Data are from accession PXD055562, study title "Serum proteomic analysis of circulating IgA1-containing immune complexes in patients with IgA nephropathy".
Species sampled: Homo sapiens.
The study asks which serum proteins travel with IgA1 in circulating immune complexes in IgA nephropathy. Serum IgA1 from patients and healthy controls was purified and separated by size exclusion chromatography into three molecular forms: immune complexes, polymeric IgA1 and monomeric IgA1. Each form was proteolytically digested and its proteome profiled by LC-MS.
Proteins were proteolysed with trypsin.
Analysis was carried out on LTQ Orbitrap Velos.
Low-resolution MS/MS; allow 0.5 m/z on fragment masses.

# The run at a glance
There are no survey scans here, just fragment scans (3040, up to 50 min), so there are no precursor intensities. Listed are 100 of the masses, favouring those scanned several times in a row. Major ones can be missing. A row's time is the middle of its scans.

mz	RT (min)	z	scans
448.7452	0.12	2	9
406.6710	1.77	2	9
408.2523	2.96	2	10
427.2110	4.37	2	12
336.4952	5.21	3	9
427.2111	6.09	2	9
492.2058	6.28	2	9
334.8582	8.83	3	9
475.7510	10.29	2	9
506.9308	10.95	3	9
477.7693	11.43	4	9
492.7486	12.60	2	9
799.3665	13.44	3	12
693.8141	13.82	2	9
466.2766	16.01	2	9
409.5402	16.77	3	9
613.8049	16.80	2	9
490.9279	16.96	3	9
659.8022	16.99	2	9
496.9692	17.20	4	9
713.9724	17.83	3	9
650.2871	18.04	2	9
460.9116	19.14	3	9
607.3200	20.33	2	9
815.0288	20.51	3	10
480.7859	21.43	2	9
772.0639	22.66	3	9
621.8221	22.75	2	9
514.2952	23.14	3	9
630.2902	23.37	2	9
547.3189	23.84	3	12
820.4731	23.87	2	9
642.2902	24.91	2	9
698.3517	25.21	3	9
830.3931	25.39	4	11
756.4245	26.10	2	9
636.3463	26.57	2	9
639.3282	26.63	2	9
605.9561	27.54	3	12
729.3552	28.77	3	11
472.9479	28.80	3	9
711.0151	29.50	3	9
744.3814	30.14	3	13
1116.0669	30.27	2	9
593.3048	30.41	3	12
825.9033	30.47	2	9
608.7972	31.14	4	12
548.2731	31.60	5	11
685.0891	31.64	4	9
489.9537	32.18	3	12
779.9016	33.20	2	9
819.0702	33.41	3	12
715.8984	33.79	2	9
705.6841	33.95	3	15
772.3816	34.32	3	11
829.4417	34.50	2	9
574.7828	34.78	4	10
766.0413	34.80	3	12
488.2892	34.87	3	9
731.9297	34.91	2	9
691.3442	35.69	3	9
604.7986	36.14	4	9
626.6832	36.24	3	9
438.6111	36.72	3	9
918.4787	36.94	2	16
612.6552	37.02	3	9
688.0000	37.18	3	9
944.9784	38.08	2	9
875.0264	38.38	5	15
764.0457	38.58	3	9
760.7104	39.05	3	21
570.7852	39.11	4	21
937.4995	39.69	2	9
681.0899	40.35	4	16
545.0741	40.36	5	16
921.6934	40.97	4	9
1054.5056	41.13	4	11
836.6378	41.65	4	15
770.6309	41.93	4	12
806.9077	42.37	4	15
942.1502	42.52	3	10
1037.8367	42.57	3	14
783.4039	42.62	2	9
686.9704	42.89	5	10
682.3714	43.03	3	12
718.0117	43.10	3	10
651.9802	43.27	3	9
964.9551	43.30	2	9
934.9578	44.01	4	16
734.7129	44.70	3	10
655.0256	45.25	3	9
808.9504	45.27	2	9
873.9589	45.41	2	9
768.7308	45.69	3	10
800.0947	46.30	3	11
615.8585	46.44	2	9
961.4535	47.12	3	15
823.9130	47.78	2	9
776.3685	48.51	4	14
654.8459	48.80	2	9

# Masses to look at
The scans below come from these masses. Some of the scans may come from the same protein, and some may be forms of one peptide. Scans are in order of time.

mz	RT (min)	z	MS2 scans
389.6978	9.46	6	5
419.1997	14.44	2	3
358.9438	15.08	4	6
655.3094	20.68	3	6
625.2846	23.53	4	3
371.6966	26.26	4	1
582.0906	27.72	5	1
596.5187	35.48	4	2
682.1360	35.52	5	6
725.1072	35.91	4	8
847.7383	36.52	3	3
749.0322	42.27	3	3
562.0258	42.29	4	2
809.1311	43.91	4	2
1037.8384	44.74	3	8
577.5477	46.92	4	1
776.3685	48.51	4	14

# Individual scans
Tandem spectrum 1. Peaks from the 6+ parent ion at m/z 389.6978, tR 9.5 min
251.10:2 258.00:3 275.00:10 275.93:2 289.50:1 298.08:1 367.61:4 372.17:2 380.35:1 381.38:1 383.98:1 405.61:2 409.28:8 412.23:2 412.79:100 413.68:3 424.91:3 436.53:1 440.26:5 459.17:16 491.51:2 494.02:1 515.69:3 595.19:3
Candidates, best first:
1. HHPEHFSGRPREDRVPHSR (90%)
Source protein: Fibronectin (FN1, P02751)
Peak identities: 275.00 b2; 372.17 b3; 595.19 y5

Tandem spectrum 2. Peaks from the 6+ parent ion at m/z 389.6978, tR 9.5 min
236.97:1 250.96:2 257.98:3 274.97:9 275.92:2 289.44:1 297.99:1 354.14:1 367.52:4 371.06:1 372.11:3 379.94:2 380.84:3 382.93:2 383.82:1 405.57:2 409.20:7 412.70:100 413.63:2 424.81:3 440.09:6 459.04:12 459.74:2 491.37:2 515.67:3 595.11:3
The same precursor as scan 1 and at about the same time. Recurring here: scan 1's b2, b3 and y5.
Candidates, best first:
1. HHPEHFSGRPREDRVPHSR (90%)
Source protein: Fibronectin (FN1, P02751)
Peak identities: 274.97 b2; 372.11 b3; 595.11 y5

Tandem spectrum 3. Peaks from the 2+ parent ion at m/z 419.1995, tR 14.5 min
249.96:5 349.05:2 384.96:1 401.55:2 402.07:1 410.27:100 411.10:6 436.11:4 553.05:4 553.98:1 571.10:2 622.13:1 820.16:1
Candidates, best first:
1. QSWSVCK (99%)
Source protein: Apolipoprotein B-100 (APOB, P04114)
Peak identities: 249.96 y2; 349.05 y3; 402.07 b3; 410.27 precursor-H2O++; 436.11 y4; 571.10 b5-NH3

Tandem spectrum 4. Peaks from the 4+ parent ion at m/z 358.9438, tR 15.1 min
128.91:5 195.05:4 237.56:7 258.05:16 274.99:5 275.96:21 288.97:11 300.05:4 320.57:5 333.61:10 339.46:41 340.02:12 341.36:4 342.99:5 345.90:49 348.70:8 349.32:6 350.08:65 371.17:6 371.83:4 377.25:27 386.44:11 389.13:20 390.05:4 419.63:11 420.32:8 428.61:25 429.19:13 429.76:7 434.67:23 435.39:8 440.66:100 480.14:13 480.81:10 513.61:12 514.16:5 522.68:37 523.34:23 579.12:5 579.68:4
Candidates, best first:
1. LKECCEKPLLEK (99%)
Source protein: Albumin (ALB, P02768)
Peak identities: 258.05 y2-H2O; 275.96 y2; 389.13 y3; 390.05 y3 isotope; 428.61 y7++; 440.66 y11+++; 480.14 y8++; 522.68 b9++

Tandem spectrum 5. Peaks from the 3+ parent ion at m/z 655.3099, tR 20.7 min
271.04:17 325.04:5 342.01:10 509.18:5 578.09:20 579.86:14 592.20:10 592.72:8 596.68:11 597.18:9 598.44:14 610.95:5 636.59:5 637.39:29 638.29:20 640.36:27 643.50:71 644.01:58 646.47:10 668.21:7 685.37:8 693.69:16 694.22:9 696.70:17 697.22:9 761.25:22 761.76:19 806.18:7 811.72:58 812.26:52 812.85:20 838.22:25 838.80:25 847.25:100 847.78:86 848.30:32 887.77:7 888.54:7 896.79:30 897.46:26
Candidates, best first:
1. GNVATEISTERDLGQCDR (99%)
Source protein: Apolipoprotein B-100 (APOB, P04114)
Peak identities: 271.04 b3; 325.04 b4-NH3; 342.01 b4; 578.09 y5; 579.86 b11++; 596.68 y10++; 598.44 y16+++; 636.59 y17+++; 637.39 b12++; 640.36 y11++; 668.21 b7-NH3; 685.37 b7; 693.69 b13++; 696.70 y12++; 761.25 y13++; 806.18 y7; 811.72 y14++; 838.22 b16++; 847.25 y15++; 896.79 y16++

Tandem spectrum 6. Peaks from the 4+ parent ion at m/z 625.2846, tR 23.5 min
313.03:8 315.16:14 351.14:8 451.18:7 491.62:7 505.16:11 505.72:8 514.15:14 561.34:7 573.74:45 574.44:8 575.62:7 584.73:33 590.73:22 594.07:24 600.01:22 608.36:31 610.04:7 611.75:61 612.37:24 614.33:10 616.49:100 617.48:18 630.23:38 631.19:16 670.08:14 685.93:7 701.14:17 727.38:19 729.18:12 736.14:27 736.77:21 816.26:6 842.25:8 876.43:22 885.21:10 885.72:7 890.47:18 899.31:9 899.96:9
Candidates, best first:
1. YHGDPMPCPKEDTPNSVWEPAK (90%)
Source protein: Complement C1s subcomponent (C1S, P09871)
Peak identities: 315.16 y3; 351.14 b6++; 451.18 b8++; 514.15 y9++; 590.73 b16+++; 600.01 y16+++; 630.23 y5; 631.19 y5 isotope; 701.14 b6; 727.38 b13-H2O++ or y20-H2O+++; 729.18 y6; 736.14 b13++; 816.26 y7; 876.43 b16-H2O++; 885.21 b16++; 890.47 y16-H2O++; 899.31 y16++

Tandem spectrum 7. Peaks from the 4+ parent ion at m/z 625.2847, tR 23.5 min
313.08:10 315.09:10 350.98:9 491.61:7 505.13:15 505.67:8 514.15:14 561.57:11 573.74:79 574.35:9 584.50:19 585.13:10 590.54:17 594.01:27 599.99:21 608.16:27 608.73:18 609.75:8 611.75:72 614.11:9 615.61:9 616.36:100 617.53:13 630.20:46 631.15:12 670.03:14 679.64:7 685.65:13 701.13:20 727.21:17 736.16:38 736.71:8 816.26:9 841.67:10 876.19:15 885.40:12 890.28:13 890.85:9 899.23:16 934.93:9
The same precursor as scan 6 and at about the same time. Shared peaks include scan 6's b13++, b16++, y3, y5, y7, y9++, y16++ and y16+++.
Candidates, best first:
1. YHGDPMPCPKEDTPNSVWEPAK (90%)
Source protein: Complement C1s subcomponent (C1S, P09871)
Peak identities: 315.09 y3; 350.98 b6++; 514.15 y9++; 599.99 y16+++; 630.20 y5; 631.15 y5 isotope; 679.64 b18-H2O+++; 685.65 b12++ or b18+++; 701.13 b6; 736.16 b13++; 816.26 y7; 885.40 b16++; 899.23 y16++; 934.93 b17++

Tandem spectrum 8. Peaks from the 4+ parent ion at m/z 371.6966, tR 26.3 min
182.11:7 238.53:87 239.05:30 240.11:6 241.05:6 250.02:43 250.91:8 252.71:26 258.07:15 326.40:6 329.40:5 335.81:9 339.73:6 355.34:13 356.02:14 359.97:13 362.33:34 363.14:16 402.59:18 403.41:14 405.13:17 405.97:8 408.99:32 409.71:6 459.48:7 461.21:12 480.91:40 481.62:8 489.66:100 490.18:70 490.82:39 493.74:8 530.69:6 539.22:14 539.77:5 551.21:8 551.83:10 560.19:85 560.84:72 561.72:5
Candidates, best first:
1. RGIHVDQSDLLCK (95%)
Source protein: Rab5 GDP/GTP exchange factor (RABGEF1, Q9UJ41)
Peak identities: 182.11 y3++; 250.02 y2; 461.21 y8++

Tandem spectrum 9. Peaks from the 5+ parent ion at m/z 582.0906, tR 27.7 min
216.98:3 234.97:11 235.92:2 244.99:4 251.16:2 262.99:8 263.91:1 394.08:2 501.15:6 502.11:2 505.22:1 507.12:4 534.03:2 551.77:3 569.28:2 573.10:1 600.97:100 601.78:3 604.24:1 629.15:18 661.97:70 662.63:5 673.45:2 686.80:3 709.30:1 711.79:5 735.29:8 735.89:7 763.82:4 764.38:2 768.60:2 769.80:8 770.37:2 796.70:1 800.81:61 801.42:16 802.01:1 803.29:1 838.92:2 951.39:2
Candidates, best first:
1. YVMLPVADQDQCIRHYEGSTVPEKK (99%)
Source protein: Haptoglobin (HP, P00738)
Peak identities: 234.97 a2; 244.99 b2-H2O; 262.99 b2; 394.08 b3; 501.15 y4; 502.11 y4 isotope; 507.12 b4; 711.79 y18+++; 735.29 y19+++; 768.60 y20+++; 769.80 b20+++; 800.81 y21+++

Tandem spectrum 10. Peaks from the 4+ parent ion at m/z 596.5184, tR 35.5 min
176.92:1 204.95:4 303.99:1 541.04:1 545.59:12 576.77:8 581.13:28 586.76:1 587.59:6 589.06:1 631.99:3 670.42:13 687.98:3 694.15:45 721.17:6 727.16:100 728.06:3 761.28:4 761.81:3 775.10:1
Candidates, best first:
1. TCVADESAENCDKSLHTLFGDK (90%)
Source protein: Albumin (ALB, P02768)
Peak identities: 204.95 b2; 631.99 y17+++; 670.42 y18+++; 694.15 y19+++; 727.16 b14++ or y20+++

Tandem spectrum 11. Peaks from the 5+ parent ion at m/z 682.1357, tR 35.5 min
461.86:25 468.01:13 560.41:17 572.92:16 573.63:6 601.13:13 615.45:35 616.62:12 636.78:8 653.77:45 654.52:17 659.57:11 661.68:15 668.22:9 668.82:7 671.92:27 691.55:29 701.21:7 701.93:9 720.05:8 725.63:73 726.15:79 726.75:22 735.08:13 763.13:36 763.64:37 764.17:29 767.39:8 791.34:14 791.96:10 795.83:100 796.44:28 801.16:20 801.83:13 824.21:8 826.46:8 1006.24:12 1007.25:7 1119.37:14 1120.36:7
Candidates, best first:
1. NLNEKDYELLCLDGTRKPVEEYANCHLAR (90%)
Source protein: Serotransferrin (TF, P02787)
Peak identities: 560.41 b9++; 615.45 y16+++; 653.77 y17+++; 668.22 b11++; 691.55 y18+++; 701.21 y12++; 726.15 y19+++; 735.08 b19+++; 763.64 y20+++; 767.39 y7-NH3; 1119.37 b9; 1120.36 b9 isotope

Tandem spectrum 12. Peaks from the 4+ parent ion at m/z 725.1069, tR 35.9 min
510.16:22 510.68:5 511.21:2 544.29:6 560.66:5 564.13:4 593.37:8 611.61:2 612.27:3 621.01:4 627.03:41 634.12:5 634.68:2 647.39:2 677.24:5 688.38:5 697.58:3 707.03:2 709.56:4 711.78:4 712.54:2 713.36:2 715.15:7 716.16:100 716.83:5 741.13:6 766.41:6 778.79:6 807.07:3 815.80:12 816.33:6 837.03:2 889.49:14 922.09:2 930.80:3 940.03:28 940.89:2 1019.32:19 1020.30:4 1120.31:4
Candidates, best first:
1. EVKVEKPTADAEAYVFTPNMICAGGEK (90%)
Source protein: Complement C1s subcomponent (C1S, P09871)
Peak identities: 510.16 y10++; 564.13 y6; 627.03 b17+++; 677.24 y7; 713.36 b6; 766.41 b14++; 815.80 b15++; 889.49 b16++; 940.03 b17++; 1019.32 y10; 1020.30 y10 isotope; 1120.31 y11

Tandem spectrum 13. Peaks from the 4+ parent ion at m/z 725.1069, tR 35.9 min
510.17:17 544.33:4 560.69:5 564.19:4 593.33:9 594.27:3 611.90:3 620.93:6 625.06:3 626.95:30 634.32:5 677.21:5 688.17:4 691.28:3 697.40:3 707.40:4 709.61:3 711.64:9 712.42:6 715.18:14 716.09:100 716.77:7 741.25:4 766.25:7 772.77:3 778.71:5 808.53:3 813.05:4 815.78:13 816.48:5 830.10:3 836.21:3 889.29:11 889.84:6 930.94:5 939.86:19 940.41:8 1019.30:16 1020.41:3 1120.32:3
Same precursor as scan 12 and at about the same time. Recurring here: that scan's b16++, b17++, b17+++, y6, y7, y10, y10++ and y11.
Candidates, best first:
1. EVKVEKPTADAEAYVFTPNMICAGGEK (90%)
Source protein: Complement C1s subcomponent (C1S, P09871)
Peak identities: 510.17 y10++; 564.19 y6; 593.33 b16+++; 626.95 b17+++; 677.21 y7; 815.78 b15++; 889.29 b16++; 939.86 b17++; 1019.30 y10; 1020.41 y10 isotope; 1120.32 y11

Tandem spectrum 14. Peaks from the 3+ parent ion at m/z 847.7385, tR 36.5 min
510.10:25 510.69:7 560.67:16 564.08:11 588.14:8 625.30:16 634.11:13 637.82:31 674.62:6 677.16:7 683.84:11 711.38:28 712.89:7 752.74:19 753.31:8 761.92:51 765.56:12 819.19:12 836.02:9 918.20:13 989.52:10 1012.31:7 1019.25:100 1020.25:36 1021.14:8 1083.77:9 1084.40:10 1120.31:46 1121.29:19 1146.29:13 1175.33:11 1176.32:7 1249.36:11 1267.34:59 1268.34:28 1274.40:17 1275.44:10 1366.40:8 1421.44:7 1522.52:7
Relative to scan 12, this peptide measures about 356.20 Da lighter. The peaks in common include that scan's y6, y7, y10, y10++ and y11. Shifted by that mass, divided by the ion's charge: that scan's b14++ to 588.14 (b11++ here), b15++ to 637.82 (b12++ here), b16++ to 711.38 (b13++ here), b17++ to 761.92 (b14++ here).
Candidates, best first:
1. VEKPTADAEAYVFTPNMICAGGEK (90%)
Source protein: Complement C1s subcomponent (C1S, P09871)
Peak identities: 510.10 y10++; 560.67 y11++; 564.08 y6; 588.14 b11++; 625.30 y12-H2O++; 634.11 y12++; 637.82 b12++; 674.62 y13-H2O++; 677.16 y7; 683.84 y13++; 711.38 b13++; 752.74 b14-H2O++; 761.92 b14++; 765.56 y14++ or y22-H2O+++; 989.52 b18++; 1012.31 b10; 1019.25 y10; 1020.25 y10 isotope; 1083.77 y21-H2O++; 1120.31 y11; 1121.29 y11 isotope; 1175.33 b11; 1176.32 b11 isotope; 1249.36 y12-H2O; 1267.34 y12; 1268.34 y12 isotope; 1274.40 b12; 1275.44 b12 isotope; 1366.40 y13; 1421.44 b13; 1522.52 b14

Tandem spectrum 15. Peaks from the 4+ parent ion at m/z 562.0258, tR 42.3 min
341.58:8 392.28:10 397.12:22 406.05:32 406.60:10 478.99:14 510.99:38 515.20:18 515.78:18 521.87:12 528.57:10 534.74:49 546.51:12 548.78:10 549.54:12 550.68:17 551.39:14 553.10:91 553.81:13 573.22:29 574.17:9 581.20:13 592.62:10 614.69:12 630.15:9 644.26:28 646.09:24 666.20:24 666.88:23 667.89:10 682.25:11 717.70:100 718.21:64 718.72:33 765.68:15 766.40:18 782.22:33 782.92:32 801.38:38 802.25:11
Candidates, best first:
1. YKAAFTECCQAADKAACLLPK (99%)
Source protein: Albumin (ALB, P02768)
Peak identities: 341.58 b6++; 510.99 b14+++; 515.20 y10++; 534.74 b15+++; 550.68 y11++; 573.22 y5 or b10++; 581.20 b5; 614.69 y12++; 644.26 y6 or b12++; 666.20 y13++; 682.25 b6; 717.70 y14++; 765.68 b14++; 782.22 y15++; 801.38 b15++

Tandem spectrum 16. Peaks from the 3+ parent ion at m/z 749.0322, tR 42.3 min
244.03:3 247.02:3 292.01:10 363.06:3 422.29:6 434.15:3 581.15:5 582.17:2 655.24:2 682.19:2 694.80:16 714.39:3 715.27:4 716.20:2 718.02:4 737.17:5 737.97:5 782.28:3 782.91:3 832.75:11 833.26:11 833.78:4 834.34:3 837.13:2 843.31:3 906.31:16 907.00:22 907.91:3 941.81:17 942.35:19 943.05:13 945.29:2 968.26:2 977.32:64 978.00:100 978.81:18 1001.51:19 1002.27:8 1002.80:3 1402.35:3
Same neutral mass as scan 15, in a different charge state and at about the same time. Recurring here: that scan's b5, b6 and y15++.
Candidates, best first:
1. YKAAFTECCQAADKAACLLPK (99%)
Source protein: Albumin (ALB, P02768)
Peak identities: 244.03 y2; 292.01 b2; 363.06 b3; 422.29 y8++; 434.15 b4; 581.15 b5; 582.17 b5 isotope; 682.19 b6; 715.27 y7; 716.20 y7 isotope; 782.28 y15++; 833.26 y16++; 843.31 y8; 906.31 y17++; 942.35 y18++; 945.29 b18++; 977.32 y19++; 1001.51 b19++; 1402.35 b13

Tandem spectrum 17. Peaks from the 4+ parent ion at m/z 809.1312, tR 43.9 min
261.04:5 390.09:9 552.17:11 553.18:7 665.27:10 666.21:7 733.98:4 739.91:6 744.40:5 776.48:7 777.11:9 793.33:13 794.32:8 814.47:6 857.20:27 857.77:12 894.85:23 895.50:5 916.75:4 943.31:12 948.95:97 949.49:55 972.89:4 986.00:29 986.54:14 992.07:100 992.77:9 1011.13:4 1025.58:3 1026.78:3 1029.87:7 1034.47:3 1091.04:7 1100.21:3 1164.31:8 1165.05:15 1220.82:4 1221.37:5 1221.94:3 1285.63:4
Candidates, best first:
1. FLEPFDIDDHQQVHCPYDQLQIYANGK (90%)
Source protein: Complement C1r subcomponent (C1R, P00736)
Peak identities: 261.04 b2; 390.09 b3; 552.17 y5; 665.27 y6; 793.33 y7; 794.32 y7 isotope; 814.47 b20+++; 857.20 b21+++; 894.85 b22+++; 948.95 y24+++; 972.89 b24+++; 992.07 y25+++; 1034.47 y9; 1164.31 b19++; 1220.82 b20++

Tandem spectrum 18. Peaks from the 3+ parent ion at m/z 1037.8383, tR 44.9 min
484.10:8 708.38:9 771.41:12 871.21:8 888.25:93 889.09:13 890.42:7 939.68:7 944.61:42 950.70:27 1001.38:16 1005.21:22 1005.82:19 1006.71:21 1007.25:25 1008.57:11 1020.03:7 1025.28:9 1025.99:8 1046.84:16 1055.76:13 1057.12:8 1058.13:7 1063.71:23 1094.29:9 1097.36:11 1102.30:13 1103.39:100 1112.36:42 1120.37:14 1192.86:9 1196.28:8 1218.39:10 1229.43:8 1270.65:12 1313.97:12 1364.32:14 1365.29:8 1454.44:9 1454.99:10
Candidates, best first:
1. NFPPSQDASGDLYTTSSQLTLPATQCLAGK (60%)
Source protein: Immunoglobulin heavy constant alpha 1 (IGHA1, P01876), if the peptide is right
Peak identities: 871.21 y9-NH3; 888.25 y9; 889.09 y9 isotope; 939.68 b18-H2O++; 944.61 b9; 1001.38 y10 or b10; 1005.21 b19++; 1046.84 b20-H2O++ or y20-H2O++; 1055.76 b20++ or y20++; 1102.30 y11; 1103.39 b21-H2O++; 1112.36 b21++; 1196.28 b23++; 1229.43 b12; 1454.99 b28++

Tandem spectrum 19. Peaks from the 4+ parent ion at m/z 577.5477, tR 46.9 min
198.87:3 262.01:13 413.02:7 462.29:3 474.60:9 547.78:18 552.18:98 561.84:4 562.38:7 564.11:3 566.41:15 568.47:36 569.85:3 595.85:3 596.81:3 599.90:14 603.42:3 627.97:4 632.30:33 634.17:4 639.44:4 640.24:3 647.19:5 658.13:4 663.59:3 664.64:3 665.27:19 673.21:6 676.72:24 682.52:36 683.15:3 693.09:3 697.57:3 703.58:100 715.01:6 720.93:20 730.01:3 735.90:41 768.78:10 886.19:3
Candidates, best first:
1. TPASTKSIHANFSSGVGTTAASSK (90%)
Source protein: Ankyrin repeat and KH domain-containing protein 1 (ANKHD1, Q8IWZ3)
Peak identities: 462.29 b9++; 665.27 y7; 673.21 b7; 693.09 y15++

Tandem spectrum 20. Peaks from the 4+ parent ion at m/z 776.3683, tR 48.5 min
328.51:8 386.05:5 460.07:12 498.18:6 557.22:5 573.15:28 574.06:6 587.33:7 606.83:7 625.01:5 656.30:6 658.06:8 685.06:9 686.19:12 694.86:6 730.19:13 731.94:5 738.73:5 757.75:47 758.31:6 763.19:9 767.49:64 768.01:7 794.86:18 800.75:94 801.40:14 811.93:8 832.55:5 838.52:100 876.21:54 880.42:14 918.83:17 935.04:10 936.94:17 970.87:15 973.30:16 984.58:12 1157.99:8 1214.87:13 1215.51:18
Candidates, best first:
1. QGYQLIEGNQVLHSFTAVCQDDGTWHR (99%)
Source protein: Complement C1r subcomponent (C1R, P00736)
Peak identities: 386.05 y6++; 460.07 b4-NH3; 498.18 y3; 573.15 b5-NH3; 574.06 b5-NH3 isotope; 587.33 y15+++; 625.01 y16+++; 656.30 y5; 658.06 y17+++; 731.94 b13-H2O++; 738.73 y19+++; 757.75 y20+++; 800.75 y21+++; 811.93 y14++; 832.55 b7; 838.52 y22+++; 876.21 y23+++; 880.42 y15++; 918.83 y24+++; 935.04 b17-H2O++; 936.94 y16++; 973.30 y25+++; 984.58 b18-H2O++; 1157.99 b21-H2O++ or b21-NH3++; 1215.51 b22-NH3++ or b22-H2O++

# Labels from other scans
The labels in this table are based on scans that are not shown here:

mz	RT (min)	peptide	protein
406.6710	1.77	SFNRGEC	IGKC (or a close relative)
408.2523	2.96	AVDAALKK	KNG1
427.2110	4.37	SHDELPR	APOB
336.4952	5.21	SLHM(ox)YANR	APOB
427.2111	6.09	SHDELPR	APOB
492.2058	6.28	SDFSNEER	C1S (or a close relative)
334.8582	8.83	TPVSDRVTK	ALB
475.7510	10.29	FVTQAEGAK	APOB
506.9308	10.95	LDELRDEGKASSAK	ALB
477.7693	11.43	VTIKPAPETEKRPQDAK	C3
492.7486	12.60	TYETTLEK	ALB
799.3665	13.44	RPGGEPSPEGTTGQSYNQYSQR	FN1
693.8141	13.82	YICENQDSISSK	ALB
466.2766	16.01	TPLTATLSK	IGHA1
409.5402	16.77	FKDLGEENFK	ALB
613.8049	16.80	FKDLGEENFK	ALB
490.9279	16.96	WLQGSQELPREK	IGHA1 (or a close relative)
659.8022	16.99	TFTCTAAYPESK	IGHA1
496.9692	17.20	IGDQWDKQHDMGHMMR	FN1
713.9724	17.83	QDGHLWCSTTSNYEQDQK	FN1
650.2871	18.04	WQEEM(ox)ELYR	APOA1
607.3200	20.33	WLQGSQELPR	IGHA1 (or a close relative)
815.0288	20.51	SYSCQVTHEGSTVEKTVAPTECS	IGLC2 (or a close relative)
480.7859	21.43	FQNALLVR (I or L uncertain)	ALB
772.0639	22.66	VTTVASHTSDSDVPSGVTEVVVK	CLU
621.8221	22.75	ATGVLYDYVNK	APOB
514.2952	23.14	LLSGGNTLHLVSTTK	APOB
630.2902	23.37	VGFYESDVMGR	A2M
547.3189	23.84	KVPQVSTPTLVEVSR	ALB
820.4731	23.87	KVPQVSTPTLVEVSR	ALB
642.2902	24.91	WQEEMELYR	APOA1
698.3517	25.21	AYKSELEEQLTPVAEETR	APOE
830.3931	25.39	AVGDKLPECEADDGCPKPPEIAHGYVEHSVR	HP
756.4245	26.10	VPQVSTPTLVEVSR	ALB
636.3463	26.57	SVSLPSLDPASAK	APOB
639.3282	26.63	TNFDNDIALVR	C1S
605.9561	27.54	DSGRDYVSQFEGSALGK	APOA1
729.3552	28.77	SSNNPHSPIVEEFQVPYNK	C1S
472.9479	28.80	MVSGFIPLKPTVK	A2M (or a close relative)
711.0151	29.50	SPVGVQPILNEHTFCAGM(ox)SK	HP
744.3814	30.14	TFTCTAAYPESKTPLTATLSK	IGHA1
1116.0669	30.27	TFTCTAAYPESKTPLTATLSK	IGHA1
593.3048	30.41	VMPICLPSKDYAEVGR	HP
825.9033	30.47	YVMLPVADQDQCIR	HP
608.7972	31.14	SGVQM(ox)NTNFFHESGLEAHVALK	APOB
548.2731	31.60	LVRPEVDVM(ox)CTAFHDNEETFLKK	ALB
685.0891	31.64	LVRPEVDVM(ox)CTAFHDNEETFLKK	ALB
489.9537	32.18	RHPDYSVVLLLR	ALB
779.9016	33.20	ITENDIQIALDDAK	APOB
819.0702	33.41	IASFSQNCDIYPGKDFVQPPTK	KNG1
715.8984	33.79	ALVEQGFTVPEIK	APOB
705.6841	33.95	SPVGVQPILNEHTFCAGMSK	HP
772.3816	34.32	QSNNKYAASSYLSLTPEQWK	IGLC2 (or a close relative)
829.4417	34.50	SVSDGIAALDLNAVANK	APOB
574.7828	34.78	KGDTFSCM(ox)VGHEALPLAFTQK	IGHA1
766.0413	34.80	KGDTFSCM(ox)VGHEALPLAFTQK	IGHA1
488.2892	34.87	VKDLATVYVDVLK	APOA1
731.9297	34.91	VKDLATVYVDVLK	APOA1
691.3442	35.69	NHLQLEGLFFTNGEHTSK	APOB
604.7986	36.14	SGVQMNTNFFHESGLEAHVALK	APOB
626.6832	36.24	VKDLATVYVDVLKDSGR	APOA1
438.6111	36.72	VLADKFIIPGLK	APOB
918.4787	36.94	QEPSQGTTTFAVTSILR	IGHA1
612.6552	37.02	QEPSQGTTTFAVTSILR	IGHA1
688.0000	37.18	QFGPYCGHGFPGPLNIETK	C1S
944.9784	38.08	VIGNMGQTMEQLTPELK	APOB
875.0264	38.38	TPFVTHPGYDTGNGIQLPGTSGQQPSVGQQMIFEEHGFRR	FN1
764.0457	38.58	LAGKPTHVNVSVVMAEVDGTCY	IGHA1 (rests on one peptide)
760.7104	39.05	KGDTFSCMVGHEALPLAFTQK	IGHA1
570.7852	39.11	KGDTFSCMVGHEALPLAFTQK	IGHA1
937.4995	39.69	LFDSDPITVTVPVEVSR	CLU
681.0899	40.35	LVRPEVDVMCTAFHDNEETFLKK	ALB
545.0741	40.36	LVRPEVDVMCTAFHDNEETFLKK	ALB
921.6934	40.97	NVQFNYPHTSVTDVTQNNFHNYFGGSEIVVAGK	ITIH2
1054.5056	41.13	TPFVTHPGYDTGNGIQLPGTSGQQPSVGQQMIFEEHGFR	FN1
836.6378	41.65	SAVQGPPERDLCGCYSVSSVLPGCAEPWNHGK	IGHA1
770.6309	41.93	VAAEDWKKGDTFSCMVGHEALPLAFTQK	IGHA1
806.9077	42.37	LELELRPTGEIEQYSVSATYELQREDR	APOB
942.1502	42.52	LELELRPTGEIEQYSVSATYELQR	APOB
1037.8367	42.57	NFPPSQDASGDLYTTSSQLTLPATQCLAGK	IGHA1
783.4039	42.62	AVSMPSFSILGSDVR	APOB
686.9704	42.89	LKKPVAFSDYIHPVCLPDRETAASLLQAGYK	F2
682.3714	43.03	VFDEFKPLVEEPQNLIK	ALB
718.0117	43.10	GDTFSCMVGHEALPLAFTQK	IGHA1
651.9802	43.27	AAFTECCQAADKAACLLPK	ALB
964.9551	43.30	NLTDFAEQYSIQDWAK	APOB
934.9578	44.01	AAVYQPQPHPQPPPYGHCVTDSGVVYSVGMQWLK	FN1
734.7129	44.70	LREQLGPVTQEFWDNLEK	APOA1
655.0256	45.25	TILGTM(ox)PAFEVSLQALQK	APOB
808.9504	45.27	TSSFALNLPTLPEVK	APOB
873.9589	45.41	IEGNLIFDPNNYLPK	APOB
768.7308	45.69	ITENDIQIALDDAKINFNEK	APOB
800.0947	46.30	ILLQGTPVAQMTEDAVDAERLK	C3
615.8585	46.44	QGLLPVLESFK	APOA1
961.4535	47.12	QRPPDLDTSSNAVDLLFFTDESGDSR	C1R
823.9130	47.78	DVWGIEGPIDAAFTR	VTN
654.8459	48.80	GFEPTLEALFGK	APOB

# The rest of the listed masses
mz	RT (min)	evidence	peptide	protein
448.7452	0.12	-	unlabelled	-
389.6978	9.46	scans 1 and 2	HHPEHFSGRPREDRVPHSR	FN1
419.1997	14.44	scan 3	QSWSVCK	APOB
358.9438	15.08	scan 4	LKECCEKPLLEK	ALB
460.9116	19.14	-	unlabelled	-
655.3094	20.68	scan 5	GNVATEISTERDLGQCDR	APOB
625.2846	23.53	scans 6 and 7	YHGDPMPCPKEDTPNSVWEPAK	C1S
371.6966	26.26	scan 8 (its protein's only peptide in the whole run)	RGIHVDQSDLLCK	RABGEF1 (rests on one peptide)
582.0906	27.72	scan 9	YVMLPVADQDQCIRHYEGSTVPEKK	HP
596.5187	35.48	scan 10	TCVADESAENCDKSLHTLFGDK	ALB
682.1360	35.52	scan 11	NLNEKDYELLCLDGTRKPVEEYANCHLAR	TF
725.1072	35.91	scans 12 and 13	EVKVEKPTADAEAYVFTPNMICAGGEK	C1S
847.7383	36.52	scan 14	VEKPTADAEAYVFTPNMICAGGEK	C1S
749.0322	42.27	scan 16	YKAAFTECCQAADKAACLLPK	ALB
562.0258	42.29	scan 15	YKAAFTECCQAADKAACLLPK	ALB
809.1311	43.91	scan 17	FLEPFDIDDHQQVHCPYDQLQIYANGK	C1R
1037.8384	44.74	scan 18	NFPPSQDASGDLYTTSSQLTLPATQCLAGK (uncertain)	IGHA1, if the peptide is right
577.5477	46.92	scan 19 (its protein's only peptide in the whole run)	TPASTKSIHANFSSGVGTTAASSK	ANKHD1 (rests on one peptide)
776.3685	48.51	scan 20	QGYQLIEGNQVLHSFTAVCQDDGTWHR	C1R

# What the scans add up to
- Scans 3 and 5: 2 peptides of Apolipoprotein B-100 (APOB, P04114). These scans cover residues 197-214 and 961-967 of its 4563 residues.
- Scans 4, 10, 15 and 16: 3 peptides of Albumin (ALB, P02768). These scans cover residues 76-97, 185-205 and 299-310 of its 609 residues.
- Scans 6, 7, 12, 13 and 14: 3 peptides of Complement C1s subcomponent (C1S, P09871). These scans cover residues 287-308 and 597-623 of its 688 residues.
- Scans 17 and 20: 2 peptides of Complement C1r subcomponent (C1R, P00736). These scans cover residues 236-262 and 340-366 of its 705 residues.